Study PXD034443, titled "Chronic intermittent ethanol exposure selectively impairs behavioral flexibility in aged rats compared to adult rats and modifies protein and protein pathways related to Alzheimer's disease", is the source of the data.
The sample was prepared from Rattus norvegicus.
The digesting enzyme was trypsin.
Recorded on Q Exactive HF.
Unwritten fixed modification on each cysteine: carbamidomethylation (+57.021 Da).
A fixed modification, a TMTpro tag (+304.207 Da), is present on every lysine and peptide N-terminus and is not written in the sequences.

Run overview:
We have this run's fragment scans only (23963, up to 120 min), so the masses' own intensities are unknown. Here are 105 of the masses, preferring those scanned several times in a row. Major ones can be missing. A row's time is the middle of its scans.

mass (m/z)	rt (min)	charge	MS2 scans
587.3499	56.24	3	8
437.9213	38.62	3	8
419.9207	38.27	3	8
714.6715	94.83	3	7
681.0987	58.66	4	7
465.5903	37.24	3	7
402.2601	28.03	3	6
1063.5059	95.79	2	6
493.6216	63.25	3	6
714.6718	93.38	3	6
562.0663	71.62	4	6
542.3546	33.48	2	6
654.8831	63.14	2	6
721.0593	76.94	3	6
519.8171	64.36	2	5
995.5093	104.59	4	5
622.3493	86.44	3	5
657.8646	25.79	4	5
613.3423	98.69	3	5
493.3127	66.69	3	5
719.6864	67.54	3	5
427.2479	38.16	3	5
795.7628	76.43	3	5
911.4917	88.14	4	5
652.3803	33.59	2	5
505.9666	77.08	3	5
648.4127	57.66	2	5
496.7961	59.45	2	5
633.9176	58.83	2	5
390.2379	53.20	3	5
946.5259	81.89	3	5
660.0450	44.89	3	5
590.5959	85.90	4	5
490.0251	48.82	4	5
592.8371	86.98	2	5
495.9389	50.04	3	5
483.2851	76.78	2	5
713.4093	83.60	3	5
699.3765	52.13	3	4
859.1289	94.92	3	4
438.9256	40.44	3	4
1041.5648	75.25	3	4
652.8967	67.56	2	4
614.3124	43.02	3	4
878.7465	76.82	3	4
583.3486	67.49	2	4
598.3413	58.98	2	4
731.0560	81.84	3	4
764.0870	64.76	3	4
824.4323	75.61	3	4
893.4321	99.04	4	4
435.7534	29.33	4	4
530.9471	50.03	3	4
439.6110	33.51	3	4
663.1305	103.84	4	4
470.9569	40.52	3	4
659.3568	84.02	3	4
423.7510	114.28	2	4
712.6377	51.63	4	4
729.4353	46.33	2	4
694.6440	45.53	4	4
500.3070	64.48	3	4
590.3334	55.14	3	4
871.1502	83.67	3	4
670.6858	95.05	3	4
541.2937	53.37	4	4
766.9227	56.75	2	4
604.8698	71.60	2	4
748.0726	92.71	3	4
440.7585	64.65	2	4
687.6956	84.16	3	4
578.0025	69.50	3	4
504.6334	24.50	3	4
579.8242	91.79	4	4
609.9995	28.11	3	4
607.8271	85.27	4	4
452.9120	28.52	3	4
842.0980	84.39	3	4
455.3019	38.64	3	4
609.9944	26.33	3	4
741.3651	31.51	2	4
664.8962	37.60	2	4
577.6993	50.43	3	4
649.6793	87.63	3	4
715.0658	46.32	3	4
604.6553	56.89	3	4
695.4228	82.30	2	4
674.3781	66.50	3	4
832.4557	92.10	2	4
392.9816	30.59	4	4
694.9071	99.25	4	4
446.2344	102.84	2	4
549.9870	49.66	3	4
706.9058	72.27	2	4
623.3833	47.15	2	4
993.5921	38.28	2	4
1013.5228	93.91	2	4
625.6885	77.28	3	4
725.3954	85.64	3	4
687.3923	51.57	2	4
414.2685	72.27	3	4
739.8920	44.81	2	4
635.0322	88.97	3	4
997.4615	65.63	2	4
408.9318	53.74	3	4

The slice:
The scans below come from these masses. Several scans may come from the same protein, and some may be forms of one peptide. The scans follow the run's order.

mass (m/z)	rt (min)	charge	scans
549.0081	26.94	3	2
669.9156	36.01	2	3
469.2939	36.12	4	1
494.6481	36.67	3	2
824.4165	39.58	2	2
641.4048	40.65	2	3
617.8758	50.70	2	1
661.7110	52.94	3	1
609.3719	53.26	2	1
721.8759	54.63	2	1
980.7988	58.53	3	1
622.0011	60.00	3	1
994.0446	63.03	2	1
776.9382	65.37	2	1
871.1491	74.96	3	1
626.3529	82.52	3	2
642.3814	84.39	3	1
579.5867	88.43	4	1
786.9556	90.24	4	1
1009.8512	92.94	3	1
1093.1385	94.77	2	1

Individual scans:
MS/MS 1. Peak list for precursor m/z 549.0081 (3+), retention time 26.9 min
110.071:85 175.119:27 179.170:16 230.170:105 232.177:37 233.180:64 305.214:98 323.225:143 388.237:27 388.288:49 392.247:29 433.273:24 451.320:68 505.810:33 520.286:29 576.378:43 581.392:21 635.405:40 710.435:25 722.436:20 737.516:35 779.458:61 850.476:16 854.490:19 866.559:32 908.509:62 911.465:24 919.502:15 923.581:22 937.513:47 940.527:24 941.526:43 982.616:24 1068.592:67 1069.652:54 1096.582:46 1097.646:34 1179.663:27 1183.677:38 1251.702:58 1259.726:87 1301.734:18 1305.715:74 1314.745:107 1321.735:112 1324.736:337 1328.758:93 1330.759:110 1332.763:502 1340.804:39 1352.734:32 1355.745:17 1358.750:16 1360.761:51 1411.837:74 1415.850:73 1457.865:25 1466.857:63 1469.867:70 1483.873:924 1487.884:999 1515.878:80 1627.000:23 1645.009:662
Interpreted peaks:
451.32: y(1) +K
635.41: y(3) +SP
722.44: y(4) +S
779.46: y(5) +G
908.51: y(6) +E
737.52: b(1) +K
866.56: b(2) +E
923.58: b(3) +G
505.81: b(4)^2+ +S
1097.65: b(5) +S
1069.65: a(5)
1645.01: precursor
305.21: tag ion
Candidate: KEGSSPK 0.90

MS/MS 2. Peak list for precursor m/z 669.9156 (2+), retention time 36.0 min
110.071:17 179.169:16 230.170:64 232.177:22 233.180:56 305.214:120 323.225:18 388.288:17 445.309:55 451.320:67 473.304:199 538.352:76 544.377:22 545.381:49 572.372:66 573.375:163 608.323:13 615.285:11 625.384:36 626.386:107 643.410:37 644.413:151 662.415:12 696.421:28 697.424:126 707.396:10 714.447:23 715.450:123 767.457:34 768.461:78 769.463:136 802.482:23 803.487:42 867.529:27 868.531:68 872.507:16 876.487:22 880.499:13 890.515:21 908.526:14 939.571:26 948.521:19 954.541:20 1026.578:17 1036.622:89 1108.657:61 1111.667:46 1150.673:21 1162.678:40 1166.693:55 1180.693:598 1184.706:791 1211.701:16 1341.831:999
Interpreted peaks:
451.32: y(1) +K
538.35: y(2) +S
625.38: y(3) +S
696.42: y(4) +A
767.46: y(5) +A
473.30: b(2) +PA
572.37: b(3) +V
643.41: b(4) +A
714.45: b(5) +A
445.31: a(2)
544.38: a(3)
305.21: tag ion
Candidate: PAVAASSK 0.90

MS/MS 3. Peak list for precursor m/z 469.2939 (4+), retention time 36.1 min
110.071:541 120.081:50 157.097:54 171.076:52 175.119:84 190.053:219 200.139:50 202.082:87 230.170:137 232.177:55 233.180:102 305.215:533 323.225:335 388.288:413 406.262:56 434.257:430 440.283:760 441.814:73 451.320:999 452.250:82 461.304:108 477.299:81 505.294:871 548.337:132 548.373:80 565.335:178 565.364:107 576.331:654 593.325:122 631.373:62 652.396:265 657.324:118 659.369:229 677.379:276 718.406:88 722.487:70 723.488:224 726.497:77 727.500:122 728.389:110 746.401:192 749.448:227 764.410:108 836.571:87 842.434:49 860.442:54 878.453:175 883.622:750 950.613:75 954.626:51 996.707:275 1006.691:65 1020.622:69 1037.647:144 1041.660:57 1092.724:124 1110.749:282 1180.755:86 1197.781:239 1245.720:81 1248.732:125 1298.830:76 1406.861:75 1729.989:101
Interpreted peaks:
451.32: y(1) +K
883.62: y(2) +K
996.71: y(3) +L
1110.75: y(4) +N
1197.78: y(5) +S
1298.83: y(6) +T
434.26: b(1) +E
505.29: b(2) +A
576.33: b(3) +A
677.38: b(4) +T
764.41: b(5) +S
878.45: b(6) +N
1180.76: y(5)-17
659.37: b(4)-18
746.40: b(5)-18
860.44: b(6)-18
406.26: a(1)
477.30: a(2)
548.34: a(3)
202.08: int. SN
305.22: tag ion
Candidate: EAATSNLKK 0.99

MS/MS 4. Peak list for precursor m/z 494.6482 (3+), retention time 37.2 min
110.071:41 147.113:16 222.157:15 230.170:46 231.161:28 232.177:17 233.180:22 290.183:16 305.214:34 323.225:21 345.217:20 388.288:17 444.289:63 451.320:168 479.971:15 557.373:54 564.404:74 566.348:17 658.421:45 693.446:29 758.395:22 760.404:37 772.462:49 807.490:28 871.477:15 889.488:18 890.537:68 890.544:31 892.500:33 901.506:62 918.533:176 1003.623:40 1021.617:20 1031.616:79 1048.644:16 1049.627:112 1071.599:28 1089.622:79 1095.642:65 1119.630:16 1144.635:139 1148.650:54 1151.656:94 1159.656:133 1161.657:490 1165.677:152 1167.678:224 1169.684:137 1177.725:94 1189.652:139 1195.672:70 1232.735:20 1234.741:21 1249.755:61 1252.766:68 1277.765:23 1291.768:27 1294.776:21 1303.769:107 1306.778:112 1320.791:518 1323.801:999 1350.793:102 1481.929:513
Interpreted peaks:
451.32: y(1) +K
564.40: y(2) +L
693.45: y(3) +E
807.49: y(4) +N
1021.62: y(6) +LT
231.16: b(1)^2+ +R
918.53: b(5)
1031.62: b(6) +L
557.37: b(2)-17
658.42: b(3)-17
772.46: b(4)-17
901.51: b(5)-17
890.54: a(5)
1003.62: a(6)
1481.93: precursor
305.21: tag ion
Candidate: RLTNELK 0.99

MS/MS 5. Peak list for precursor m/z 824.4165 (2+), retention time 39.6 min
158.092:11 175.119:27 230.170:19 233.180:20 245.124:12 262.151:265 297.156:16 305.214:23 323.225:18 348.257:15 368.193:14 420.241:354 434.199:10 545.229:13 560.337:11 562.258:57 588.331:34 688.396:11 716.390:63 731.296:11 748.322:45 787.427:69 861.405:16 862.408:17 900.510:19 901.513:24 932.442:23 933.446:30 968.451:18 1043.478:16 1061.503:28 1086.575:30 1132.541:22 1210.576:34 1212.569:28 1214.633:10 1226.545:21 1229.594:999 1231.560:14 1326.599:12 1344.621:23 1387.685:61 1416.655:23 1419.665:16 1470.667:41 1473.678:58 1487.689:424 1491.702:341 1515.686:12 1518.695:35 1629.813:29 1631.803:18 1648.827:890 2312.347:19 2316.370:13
Interpreted peaks:
175.12: y(1) +R
262.15: y(2) +S
434.20: y(4) +GD
562.26: y(5) +Q
748.32: y(7) +GE
861.41: y(8) +L
932.44: y(9) +A
420.24: b(1) +D
588.33: b(3) +PA
716.39: b(4) +Q
787.43: b(5) +A
900.51: b(6) +L
1086.58: b(8) +GE
1214.63: b(9) +Q
158.09: y(1)-17
245.12: y(2)-17
545.23: y(5)-17
731.30: y(7)-17
1043.48: y(10)-17
1210.58: y(12)-18
560.34: a(3)
688.40: a(4)
297.16: int. PAQ
368.19: int. PAQA
305.21: tag ion
862.41: y(8) isotope
Candidate: DPAQALGEQGDSR 0.99

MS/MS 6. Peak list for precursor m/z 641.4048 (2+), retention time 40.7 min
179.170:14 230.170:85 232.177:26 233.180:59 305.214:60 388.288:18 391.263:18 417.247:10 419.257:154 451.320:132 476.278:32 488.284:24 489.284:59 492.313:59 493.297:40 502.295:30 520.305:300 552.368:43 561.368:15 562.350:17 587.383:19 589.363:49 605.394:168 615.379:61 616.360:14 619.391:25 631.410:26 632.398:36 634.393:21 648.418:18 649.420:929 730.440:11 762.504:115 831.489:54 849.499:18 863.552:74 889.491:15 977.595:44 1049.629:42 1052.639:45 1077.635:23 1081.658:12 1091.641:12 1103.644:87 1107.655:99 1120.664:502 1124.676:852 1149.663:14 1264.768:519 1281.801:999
Interpreted peaks: none made
Candidate: no reliable match

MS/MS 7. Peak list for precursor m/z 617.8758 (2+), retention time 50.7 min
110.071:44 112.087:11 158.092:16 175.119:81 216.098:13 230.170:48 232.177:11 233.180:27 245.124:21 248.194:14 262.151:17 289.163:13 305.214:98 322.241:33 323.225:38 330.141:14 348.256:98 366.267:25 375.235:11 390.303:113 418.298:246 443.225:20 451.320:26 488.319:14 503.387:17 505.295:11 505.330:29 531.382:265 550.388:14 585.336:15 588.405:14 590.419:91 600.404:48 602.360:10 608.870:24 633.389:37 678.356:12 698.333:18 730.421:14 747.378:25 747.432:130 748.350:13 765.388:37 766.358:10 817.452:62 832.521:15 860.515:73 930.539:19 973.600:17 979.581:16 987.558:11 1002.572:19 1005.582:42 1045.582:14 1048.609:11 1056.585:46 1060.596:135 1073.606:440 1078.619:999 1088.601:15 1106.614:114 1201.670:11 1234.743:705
Interpreted peaks:
175.12: y(1) +R
262.15: y(2) +S
375.24: y(3) +I
488.32: y(4) +L
602.36: y(5) +N
730.42: y(6) +Q
817.45: y(7) +S
418.30: b(1) +L
505.33: b(2) +S
633.39: b(3) +Q
747.43: b(4) +N
860.52: b(5) +L
973.60: b(6) +I
158.09: y(1)-17
245.12: y(2)-17
585.34: y(5)-17
390.30: a(1)
832.52: a(5)
608.87: precursor-18^2+
1234.74: precursor
112.09: Imm-R-17
305.21: tag ion
Candidate: LSQNLISR 0.99

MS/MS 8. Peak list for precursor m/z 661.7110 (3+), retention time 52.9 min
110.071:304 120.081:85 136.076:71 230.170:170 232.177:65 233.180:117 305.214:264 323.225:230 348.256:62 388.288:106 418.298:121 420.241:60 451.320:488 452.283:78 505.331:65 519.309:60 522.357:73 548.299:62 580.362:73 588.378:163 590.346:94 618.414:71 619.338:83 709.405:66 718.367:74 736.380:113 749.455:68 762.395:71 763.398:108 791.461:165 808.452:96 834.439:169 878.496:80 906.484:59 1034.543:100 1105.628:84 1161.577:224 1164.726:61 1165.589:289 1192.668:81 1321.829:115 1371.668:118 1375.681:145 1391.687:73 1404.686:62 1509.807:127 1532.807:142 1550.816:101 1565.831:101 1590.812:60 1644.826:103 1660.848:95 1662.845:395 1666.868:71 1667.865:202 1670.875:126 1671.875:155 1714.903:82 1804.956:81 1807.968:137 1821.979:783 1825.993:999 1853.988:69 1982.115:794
Interpreted peaks:
451.32: y(1) +K
791.46: y(4) +PQD
1105.63: y(7) +TGR
1565.83: y(11)
418.30: b(1) +L
505.33: b(2) +S
618.41: b(3) +L
749.46: b(4) +M
878.50: b(5) +E
1192.67: b(8) +TGR
1532.81: b(11) +PQD
305.21: tag ion
Candidate: LSLMETGRPQDK 0.99

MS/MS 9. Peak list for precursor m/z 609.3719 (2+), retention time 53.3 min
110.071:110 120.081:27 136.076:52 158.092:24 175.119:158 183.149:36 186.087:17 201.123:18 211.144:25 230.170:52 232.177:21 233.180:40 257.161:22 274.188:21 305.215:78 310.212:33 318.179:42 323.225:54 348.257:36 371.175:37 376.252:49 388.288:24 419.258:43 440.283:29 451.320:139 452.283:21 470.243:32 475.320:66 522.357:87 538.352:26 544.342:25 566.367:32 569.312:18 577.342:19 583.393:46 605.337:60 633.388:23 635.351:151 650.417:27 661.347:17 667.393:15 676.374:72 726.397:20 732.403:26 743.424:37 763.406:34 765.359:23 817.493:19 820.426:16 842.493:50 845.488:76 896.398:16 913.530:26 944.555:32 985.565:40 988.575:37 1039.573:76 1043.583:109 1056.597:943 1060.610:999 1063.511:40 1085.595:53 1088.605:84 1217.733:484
Interpreted peaks:
175.12: y(1) +R
274.19: y(2) +V
583.39: y(5) +PLV
743.42: y(6) +C
842.49: y(7) +V
376.25: b(1) +A
475.32: b(2) +V
635.35: b(3) +C
732.40: b(4) +P
845.49: b(5) +L
944.56: b(6) +V
158.09: y(1)-17
257.16: y(2)-17
566.37: y(5)-17
726.40: y(6)-17
348.26: a(1)
817.49: a(5)
1217.73: precursor
305.22: tag ion
Candidate: AVCPLVVR 0.99

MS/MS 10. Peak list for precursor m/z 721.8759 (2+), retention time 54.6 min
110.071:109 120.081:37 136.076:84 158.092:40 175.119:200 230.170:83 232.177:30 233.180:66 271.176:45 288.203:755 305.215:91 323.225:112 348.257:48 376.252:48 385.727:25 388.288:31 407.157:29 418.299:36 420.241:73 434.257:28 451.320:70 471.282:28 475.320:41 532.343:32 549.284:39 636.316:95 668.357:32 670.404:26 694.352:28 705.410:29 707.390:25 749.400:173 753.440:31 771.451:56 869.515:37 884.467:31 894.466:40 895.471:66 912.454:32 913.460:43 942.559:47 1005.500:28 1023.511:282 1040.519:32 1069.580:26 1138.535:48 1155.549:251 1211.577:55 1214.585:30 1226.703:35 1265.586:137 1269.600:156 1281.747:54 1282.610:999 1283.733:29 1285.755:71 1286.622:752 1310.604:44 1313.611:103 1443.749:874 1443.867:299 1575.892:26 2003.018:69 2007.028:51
Interpreted peaks:
175.12: y(1) +R
288.20: y(2) +L
694.35: y(5) +YQD
894.47: y(7) +SL
1023.51: y(8) +E
420.24: b(1) +D
549.28: b(2) +E
636.32: b(3) +S
749.40: b(4) +L
1040.52: b(6) +YQ
1155.55: b(7) +D
158.09: y(1)-17
271.18: y(2)-17
1005.50: y(8)-18
407.16: int. YQD
136.08: Imm-Y
305.22: tag ion
Candidate: DESLYQDLR 0.99

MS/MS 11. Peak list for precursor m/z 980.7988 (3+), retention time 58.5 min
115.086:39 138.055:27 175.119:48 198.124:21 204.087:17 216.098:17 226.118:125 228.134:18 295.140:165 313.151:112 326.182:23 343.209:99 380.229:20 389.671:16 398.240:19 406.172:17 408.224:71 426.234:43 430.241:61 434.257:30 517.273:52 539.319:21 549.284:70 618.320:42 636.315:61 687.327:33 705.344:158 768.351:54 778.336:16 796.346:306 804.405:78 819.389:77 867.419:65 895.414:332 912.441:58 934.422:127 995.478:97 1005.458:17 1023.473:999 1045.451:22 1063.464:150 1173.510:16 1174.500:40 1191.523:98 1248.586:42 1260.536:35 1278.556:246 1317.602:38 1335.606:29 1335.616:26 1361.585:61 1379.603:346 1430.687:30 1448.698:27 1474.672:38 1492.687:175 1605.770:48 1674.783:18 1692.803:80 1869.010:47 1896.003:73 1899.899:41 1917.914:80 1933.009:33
Interpreted peaks:
175.12: y(1) +R
343.21: y(3) +PA
430.24: y(4) +S
517.27: y(5) +S
618.32: y(6) +T
819.39: y(8) +NS
934.42: y(9) +N(+0.98)
1063.46: y(10) +E
1191.52: y(11) +Q
1278.56: y(12) +S
1379.60: y(13) +T
1492.69: y(14) +L
1605.77: y(15) +L
1692.80: y(16) +S
1917.91: y(18) +PQ
434.26: b(1) +E
549.28: b(2) +D
636.32: b(3) +S
796.35: b(4) +C
895.41: b(5) +V
1023.47: b(6) +Q
1248.59: b(8) +PQ
1335.62: b(9) +S
1448.70: b(10) +L
326.18: y(3)-17
1045.45: y(10)-18
1173.51: y(11)-18
1174.50: y(11)-17
1260.54: y(12)-18
1361.59: y(13)-18
1474.67: y(14)-18
1674.78: y(16)-18
1899.90: y(18)-18
778.34: b(4)-18
1005.46: b(6)-18
1317.60: b(9)-18
1430.69: b(10)-18
768.35: a(4)
867.42: a(5)
995.48: a(6)
198.12: int. QP-28
216.10: int. QS
226.12: int. QP
228.13: int. VQ
295.14: int. PQS-18
313.15: int. PQS
426.23: int. PQSL
539.32: int. PQSLL
Candidate: EDSCVQPQSLLTSQEN(+0.98)NSTSSPAR 0.85 / EDSCVQPQSLLTSQENN(+0.98)STSSPAR 0.15

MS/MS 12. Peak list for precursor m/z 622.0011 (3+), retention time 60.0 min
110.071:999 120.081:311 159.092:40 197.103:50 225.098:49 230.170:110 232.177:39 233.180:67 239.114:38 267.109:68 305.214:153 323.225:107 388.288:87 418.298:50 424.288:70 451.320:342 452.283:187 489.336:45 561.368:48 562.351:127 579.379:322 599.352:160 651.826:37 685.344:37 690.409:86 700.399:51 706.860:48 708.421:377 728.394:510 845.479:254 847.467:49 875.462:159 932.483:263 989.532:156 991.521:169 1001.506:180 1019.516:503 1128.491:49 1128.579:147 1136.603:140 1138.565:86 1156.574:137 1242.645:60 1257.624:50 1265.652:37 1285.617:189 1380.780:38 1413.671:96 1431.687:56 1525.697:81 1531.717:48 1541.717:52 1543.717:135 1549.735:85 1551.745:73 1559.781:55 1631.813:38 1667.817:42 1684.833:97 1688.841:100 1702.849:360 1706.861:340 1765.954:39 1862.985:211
Interpreted peaks:
451.32: y(1) +K
579.38: y(2) +Q
708.42: y(3) +E
845.48: y(4) +H
989.53: y(6) +GS
1136.60: y(7) +F
1265.65: y(8) +E
706.86: y(9)^2+ +F
452.28: b(1) +F
599.35: b(2) +F
728.39: b(3) +E
875.46: b(4) +F
932.48: b(5) +G
1019.52: b(6) +S
1156.57: b(7) +H
1285.62: b(8) +E
1413.67: b(9) +Q
561.37: y(2)-18
562.35: y(2)-17
690.41: y(3)-18
1001.51: b(6)-18
1138.57: b(7)-18
424.29: a(1)
700.40: a(3)
847.47: a(4)
991.52: a(6)
1128.58: a(7)
1257.62: a(8)
197.10: int. SH-28
225.10: int. SH
239.11: int. HE-28
267.11: int. HE
110.07: Imm-H
120.08: Imm-F
305.21: tag ion
Candidate: FFEFGSHEQK 0.99

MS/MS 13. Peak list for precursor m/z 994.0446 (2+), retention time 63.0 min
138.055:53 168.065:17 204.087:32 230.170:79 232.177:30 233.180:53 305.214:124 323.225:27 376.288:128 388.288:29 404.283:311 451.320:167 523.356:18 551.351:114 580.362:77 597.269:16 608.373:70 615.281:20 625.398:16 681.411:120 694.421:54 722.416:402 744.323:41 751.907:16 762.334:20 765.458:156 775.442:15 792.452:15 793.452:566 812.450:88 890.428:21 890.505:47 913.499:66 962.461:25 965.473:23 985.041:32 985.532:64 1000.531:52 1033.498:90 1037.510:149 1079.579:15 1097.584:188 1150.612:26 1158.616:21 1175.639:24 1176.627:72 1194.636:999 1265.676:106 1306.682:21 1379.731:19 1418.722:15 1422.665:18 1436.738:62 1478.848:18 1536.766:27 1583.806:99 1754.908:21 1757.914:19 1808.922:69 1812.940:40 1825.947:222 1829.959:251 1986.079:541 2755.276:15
Interpreted peaks:
451.32: y(1) +K
580.36: y(2) +E
681.41: y(3) +T
812.45: y(4) +M
913.50: y(5) +T
1000.53: y(6) +S
1097.58: y(7) +P
1194.64: y(8) +P
1265.68: y(9) +A
1436.74: y(11) +GN
1583.81: y(12) +F
404.28: b(1) +V
551.35: b(2) +F
608.37: b(3) +G
722.42: b(4) +N
793.45: b(5) +A
890.51: b(6) +P
1175.64: b(9) +PST
1306.68: b(10) +M
1536.77: b(12) +TE
1079.58: y(7)-18
1176.63: y(8)-18
1418.72: y(11)-18
775.44: b(5)-18
1158.62: b(9)-17
376.29: a(1)
523.36: a(2)
694.42: a(4)
765.46: a(5)
985.04: precursor-18^2+
985.53: precursor-17^2+
615.28: int. PPSTMT
305.21: tag ion
Candidate: VFGNAPPSTMTEK 0.99

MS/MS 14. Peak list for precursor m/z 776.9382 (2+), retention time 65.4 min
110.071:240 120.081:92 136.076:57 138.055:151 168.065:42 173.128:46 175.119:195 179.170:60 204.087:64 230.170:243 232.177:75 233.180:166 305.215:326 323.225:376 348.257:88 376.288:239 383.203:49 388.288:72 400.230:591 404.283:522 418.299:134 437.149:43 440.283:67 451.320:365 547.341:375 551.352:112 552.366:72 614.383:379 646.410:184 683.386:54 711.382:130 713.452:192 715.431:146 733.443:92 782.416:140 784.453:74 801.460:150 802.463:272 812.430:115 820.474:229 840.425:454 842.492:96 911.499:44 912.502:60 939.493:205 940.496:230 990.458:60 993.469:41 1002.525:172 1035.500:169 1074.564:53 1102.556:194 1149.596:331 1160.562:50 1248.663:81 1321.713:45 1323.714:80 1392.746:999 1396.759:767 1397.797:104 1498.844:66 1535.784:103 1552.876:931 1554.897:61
Interpreted peaks:
451.32: y(1) +K
614.38: y(2) +Y
713.45: y(3) +V
842.49: y(4) +E
1002.53: y(5) +C
1149.60: y(6) +F
404.28: b(1) +V
551.35: b(2) +F
711.38: b(3) +C
840.43: b(4) +E
939.49: b(5) +V
1102.56: b(6) +Y
376.29: a(1)
683.39: a(3)
812.43: a(4)
911.50: a(5)
1074.56: a(6)
1552.88: precursor
437.15: int. FCE
120.08: Imm-F
136.08: Imm-Y
305.22: tag ion
940.50: b(5) isotope
Candidate: VFCEVYK 0.99

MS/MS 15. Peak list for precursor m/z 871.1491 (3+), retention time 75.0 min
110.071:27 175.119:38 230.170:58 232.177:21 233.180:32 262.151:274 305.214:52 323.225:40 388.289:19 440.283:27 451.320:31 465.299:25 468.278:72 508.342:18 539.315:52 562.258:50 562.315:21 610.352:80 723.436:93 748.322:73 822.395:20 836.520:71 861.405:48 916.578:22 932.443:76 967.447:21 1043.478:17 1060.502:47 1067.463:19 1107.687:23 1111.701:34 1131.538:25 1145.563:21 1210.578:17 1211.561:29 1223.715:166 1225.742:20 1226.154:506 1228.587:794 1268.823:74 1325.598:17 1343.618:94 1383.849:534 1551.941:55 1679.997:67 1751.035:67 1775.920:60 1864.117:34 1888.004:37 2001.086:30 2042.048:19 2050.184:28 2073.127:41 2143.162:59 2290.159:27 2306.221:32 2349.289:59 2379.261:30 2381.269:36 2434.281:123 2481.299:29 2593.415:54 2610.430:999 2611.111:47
Against scan 5, this peptide measures about 963.61 Da heavier. Recurring here: that scan's y(1), y(2), y(5), y(7), y(8) and y(9). Shifted by that mass: that scan's b(1) to 1383.85 (b(7) here), b(3) to 1551.94 (b(9) here), b(4) to 1680.00 (b(10) here), b(5) to 1751.04 (b(11) here), b(6) to 1864.12 (b(12) here).
Interpreted peaks:
175.12: y(1) +R
262.15: y(2) +S
562.26: y(5) +QGD
748.32: y(7) +GE
861.41: y(8) +L
932.44: y(9) +A
1060.50: y(10) +Q
1131.54: y(11) +A
1228.59: y(12) +P
1343.62: y(13) +D
1775.92: y(14) +K
2073.13: y(17) +ALL
468.28: b(1) +Y
539.32: b(2) +A
610.35: b(3) +A
723.44: b(4) +L
836.52: b(5) +L
1268.82: b(6) +K
1383.85: b(7) +D
1551.94: b(9) +PA
1680.00: b(10) +Q
1751.04: b(11) +A
1864.12: b(12) +L
2050.18: b(14) +GE
1043.48: y(10)-17
1210.58: y(12)-18
1211.56: y(12)-17
1325.60: y(13)-18
440.28: a(1)
305.21: tag ion
Candidate: YAALLKDPAQALGEQGDSR 0.99

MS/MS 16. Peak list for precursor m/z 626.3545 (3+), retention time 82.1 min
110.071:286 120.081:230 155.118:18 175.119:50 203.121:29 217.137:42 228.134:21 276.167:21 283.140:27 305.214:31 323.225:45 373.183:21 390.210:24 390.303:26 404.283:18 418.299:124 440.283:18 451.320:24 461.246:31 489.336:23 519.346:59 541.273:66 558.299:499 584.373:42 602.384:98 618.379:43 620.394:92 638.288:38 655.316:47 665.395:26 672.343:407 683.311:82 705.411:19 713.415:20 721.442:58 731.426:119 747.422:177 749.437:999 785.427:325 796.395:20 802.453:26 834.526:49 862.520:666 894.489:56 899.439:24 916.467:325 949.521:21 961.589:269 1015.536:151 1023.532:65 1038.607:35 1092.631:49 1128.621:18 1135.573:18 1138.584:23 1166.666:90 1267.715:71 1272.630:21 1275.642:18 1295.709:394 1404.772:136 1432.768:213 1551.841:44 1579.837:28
Interpreted peaks:
175.12: y(1) +R
276.17: y(2) +T
390.21: y(3) +N
461.25: y(4) +A
558.30: y(5) +P
672.34: y(6) +N
785.43: y(7) +L
916.47: y(8) +M
1015.54: y(9) +V
1128.62: y(10) +I
418.30: b(1) +I
519.35: b(2) +T
620.39: b(3) +T
749.44: b(4) +E
862.52: b(5) +I
961.59: b(6) +V
1092.63: b(7) +M
373.18: y(3)-17
541.27: y(5)-17
655.32: y(6)-17
899.44: y(8)-17
602.38: b(3)-18
731.43: b(4)-18
390.30: a(1)
721.44: a(4)
834.53: a(5)
228.13: int. LN
283.14: int. NPA
305.21: tag ion
Candidate: ITTEIVMLNPANTR 0.99

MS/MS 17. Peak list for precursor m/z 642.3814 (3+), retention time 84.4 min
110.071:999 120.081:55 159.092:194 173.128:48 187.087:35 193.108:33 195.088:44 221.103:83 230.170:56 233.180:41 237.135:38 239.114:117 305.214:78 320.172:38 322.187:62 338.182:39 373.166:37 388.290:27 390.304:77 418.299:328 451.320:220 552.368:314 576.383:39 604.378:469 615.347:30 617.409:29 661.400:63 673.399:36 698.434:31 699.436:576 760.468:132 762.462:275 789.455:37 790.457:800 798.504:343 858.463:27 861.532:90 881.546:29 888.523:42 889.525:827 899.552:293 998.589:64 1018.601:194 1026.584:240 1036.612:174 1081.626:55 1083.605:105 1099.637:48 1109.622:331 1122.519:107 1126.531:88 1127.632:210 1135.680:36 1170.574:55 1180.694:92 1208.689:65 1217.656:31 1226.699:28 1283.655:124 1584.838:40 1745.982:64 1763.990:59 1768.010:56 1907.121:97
Interpreted peaks:
451.32: y(1) +K
552.37: y(2) +T
699.44: y(3) +F
798.50: y(4) +V
899.55: y(5) +T
1036.61: y(6) +H
1135.68: y(7) +V
418.30: b(1) +I
604.38: b(2) +W
790.46: b(3) +W
889.53: b(4) +V
1026.58: b(5) +H
1127.63: b(6) +T
1226.70: b(7) +V
881.55: y(5)-18
1018.60: y(6)-18
1109.62: b(6)-18
1208.69: b(7)-18
390.30: a(1)
576.38: a(2)
762.46: a(3)
861.53: a(4)
998.59: a(5)
1099.64: a(6)
221.10: int. HT-18
237.14: int. VH
239.11: int. HT
320.17: int. VHT-18
338.18: int. VHT
373.17: int. WW
110.07: Imm-H
120.08: Imm-F
159.09: Imm-W
305.21: tag ion
Candidate: IWWVHTVFTK 0.99

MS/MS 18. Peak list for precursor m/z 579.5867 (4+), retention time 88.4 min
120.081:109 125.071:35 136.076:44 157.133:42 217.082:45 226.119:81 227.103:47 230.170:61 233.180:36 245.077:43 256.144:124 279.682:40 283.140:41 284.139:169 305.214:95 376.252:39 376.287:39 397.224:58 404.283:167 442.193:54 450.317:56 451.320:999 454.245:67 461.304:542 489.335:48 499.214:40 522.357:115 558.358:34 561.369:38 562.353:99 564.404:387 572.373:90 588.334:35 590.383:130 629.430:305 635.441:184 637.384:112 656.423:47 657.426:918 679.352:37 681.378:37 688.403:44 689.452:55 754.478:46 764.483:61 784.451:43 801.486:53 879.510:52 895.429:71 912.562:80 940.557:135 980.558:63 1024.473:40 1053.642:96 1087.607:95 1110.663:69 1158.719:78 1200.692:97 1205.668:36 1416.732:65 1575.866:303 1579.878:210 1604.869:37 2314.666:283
Interpreted peaks:
451.32: y(1) +K
564.40: y(2) +I
635.44: y(3) +A
764.48: y(4) +E
879.51: y(5) +D
980.56: y(6) +T
1205.67: y(8) +PQ
404.28: b(1) +V
461.30: b(2) +G
558.36: b(3) +P
657.43: b(4) +V
754.48: b(5) +P
940.56: b(6) +W
1053.64: b(7) +L
1110.66: b(8) +G
376.29: a(1)
629.43: a(4)
912.56: a(6)
217.08: int. TD
226.12: int. PQ
245.08: int. DE
256.14: int. PW-28
283.14: int. GPQ
284.14: int. PW
397.22: int. PWL
442.19: int. PQTD
454.25: int. PWLG
679.35: int. PWLGPQ
305.21: tag ion
Candidate: VGPVPWLGPQTDEAIK 0.99

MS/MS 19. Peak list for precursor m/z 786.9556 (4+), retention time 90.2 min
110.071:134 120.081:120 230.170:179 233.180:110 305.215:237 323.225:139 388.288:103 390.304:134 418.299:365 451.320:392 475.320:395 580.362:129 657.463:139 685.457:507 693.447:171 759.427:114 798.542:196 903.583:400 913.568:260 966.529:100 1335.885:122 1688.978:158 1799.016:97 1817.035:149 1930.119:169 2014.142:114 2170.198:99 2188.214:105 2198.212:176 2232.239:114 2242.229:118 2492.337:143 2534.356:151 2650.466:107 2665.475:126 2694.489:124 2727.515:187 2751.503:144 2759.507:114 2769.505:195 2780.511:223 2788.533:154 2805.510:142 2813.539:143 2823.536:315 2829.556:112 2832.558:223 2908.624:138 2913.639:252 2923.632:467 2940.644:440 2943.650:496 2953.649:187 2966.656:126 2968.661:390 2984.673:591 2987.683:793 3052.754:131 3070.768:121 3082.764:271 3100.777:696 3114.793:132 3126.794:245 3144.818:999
Interpreted peaks:
451.32: y(1) +K
580.36: y(2) +E
693.45: y(3) +L
903.58: y(5) +PI
1335.89: y(6) +K
1688.98: y(9) +SE(+37.95)V
1817.04: y(10) +Q
1930.12: y(11) +L
2232.24: y(14) +NST
2727.52: y(19)
418.30: b(1) +I
475.32: b(2) +G
685.46: b(4) +PI
798.54: b(5) +L
913.57: b(6) +D
2242.23: b(15)
2694.49: b(19)
1799.02: y(10)-18
2014.14: y(12)-17
390.30: a(1)
657.46: a(4)
3144.82: precursor
305.22: tag ion
Candidate: IGPILDNSTLQSEVKPILEK with a calcium ion in place of two protons (+37.947 Da); the site is not settled 0.90

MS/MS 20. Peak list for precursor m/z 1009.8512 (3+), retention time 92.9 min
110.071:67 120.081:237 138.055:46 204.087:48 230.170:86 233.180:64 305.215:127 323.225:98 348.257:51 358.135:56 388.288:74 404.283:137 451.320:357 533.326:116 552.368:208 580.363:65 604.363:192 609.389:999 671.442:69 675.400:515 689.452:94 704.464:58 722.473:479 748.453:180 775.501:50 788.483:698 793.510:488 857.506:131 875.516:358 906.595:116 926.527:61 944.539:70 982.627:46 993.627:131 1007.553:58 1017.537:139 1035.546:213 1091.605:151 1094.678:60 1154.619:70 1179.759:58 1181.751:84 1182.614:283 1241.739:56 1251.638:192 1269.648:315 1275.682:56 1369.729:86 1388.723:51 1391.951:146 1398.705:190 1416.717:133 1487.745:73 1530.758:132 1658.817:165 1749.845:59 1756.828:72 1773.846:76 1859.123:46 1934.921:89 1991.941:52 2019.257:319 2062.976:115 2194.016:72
Interpreted peaks:
451.32: y(1) +K
552.37: y(2) +T
609.39: y(3) +G
722.47: y(4) +I
793.51: y(5) +A
906.60: y(6) +L
993.63: y(7) +S
1094.68: y(8) +T
1369.73: y(10) +DC
404.28: b(1) +V
533.33: b(2) +E
604.36: b(3) +A
675.40: b(4) +A
788.48: b(5) +L
875.52: b(6) +S
1035.55: b(7) +C
1182.61: b(8) +F
1269.65: b(9) +S
1416.72: b(10) +F
1530.76: b(11) +N
1658.82: b(12) +Q
1773.85: b(13) +D
704.46: y(4)-18
775.50: y(5)-18
857.51: b(6)-18
1017.54: b(7)-18
1251.64: b(9)-18
1398.71: b(10)-18
1756.83: b(13)-17
1007.55: a(7)
1154.62: a(8)
1388.72: a(10)
358.14: int. NQD
120.08: Imm-F
305.22: tag ion
Candidate: VEAALSCFSFNQDCTSLAIGTK 0.99

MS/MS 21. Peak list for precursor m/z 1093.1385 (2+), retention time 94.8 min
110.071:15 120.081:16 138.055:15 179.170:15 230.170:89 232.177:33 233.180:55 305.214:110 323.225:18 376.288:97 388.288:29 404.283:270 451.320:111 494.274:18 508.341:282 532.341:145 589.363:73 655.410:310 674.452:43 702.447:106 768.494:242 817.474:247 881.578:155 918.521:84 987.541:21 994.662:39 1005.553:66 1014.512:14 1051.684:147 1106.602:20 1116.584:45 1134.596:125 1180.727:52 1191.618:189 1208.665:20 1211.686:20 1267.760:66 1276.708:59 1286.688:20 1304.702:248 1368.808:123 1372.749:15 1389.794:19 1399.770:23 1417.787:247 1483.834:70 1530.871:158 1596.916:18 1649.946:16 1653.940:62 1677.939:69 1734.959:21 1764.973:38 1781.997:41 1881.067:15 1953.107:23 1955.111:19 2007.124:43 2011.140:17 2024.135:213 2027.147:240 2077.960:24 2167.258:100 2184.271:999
Interpreted peaks:
451.32: y(1) +K
508.34: y(2) +G
655.41: y(3) +F
768.49: y(4) +L
881.58: y(5) +L
994.66: y(6) +L
1051.68: y(7) +G
1180.73: y(8) +E
1267.76: y(9) +S
1368.81: y(10) +T
1483.83: y(11) +D
1596.92: y(12) +L
1653.94: y(13) +G
1782.00: y(14) +Q
404.28: b(1) +V
532.34: b(2) +Q
589.36: b(3) +G
702.45: b(4) +L
817.47: b(5) +D
918.52: b(6) +T
1005.55: b(7) +S
1134.60: b(8) +E
1191.62: b(9) +G
1304.70: b(10) +L
1417.79: b(11) +L
1530.87: b(12) +L
1677.94: b(13) +F
1734.96: b(14) +G
1764.97: y(14)-17
987.54: b(7)-18
1116.58: b(8)-18
1286.69: b(10)-18
1399.77: b(11)-18
376.29: a(1)
674.45: a(4)
1106.60: a(8)
1276.71: a(10)
1389.79: a(11)
1649.95: a(13)
120.08: Imm-F
305.21: tag ion
Candidate: VQGLDTSEGLLLFGK 0.99

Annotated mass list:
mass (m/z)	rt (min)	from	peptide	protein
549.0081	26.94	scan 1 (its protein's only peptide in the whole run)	KEGSSPK	Aebp1 (rests on one peptide)
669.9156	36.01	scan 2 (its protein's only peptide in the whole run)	PAVAASSK	Uqcrb (rests on one peptide)
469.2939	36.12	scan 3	EAATSNLKK	Ppp2r1a
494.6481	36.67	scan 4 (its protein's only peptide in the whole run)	RLTNELK	Tpm1 (rests on one peptide)
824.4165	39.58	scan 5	DPAQALGEQGDSR	Wdfy3
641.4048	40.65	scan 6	unlabelled	-
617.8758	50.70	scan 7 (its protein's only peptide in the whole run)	LSQNLISR	Prelp (rests on one peptide)
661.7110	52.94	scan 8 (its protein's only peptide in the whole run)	LSLMETGRPQDK	Dgkg (rests on one peptide)
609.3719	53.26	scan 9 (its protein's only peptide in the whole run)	AVCPLVVR	Cyria (rests on one peptide)
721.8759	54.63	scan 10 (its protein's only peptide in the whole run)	DESLYQDLR	Rapgefl1 (rests on one peptide)
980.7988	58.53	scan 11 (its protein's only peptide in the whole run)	EDSCVQPQSLLTSQEN(+0.98)NSTSSPAR (site uncertain)	Cr1l (rests on one peptide)
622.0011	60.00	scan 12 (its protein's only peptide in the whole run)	FFEFGSHEQK	Pum1 (rests on one peptide)
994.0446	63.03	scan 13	VFGNAPPSTMTEK	Wdfy3
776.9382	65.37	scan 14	VFCEVYK	Gabbr1
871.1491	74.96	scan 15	YAALLKDPAQALGEQGDSR	Wdfy3
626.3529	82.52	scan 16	ITTEIVMLNPANTR	Gabbr1
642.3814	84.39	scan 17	IWWVHTVFTK	Gabbr1
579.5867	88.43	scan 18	VGPVPWLGPQTDEAIK	Fech
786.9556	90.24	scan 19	IGPILDNSTLQSEVKPILEK + a calcium ion in place of two protons (+37.947 Da) (site open)	Ppp2r1a
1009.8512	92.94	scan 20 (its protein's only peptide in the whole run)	VEAALSCFSFNQDCTSLAIGTK	Wipi1 (rests on one peptide)
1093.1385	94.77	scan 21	VQGLDTSEGLLLFGK	Wdfy3

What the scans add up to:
- Scans 3 and 19: 2 peptides of Protein phosphatase 2 scaffold subunit A alpha (Ppp2r1a, A0ABK0M661). These scans cover residues 460-468 and 547-566 of its 593 residues.
- Scans 5, 13, 15 and 21: 4 peptides of WD repeat and FYVE domain-containing protein 3 (Wdfy3, A0A8I6A7K7). These scans cover residues 61-73, 516-534 and 2546-2560 of its 3525 residues.
- Scans 14, 16 and 17: 3 peptides of Gamma-aminobutyric acid type B receptor subunit 1 (Gabbr1, Q9Z0U4). These scans cover residues 373-379, 422-435 and 684-693 of its 960 residues.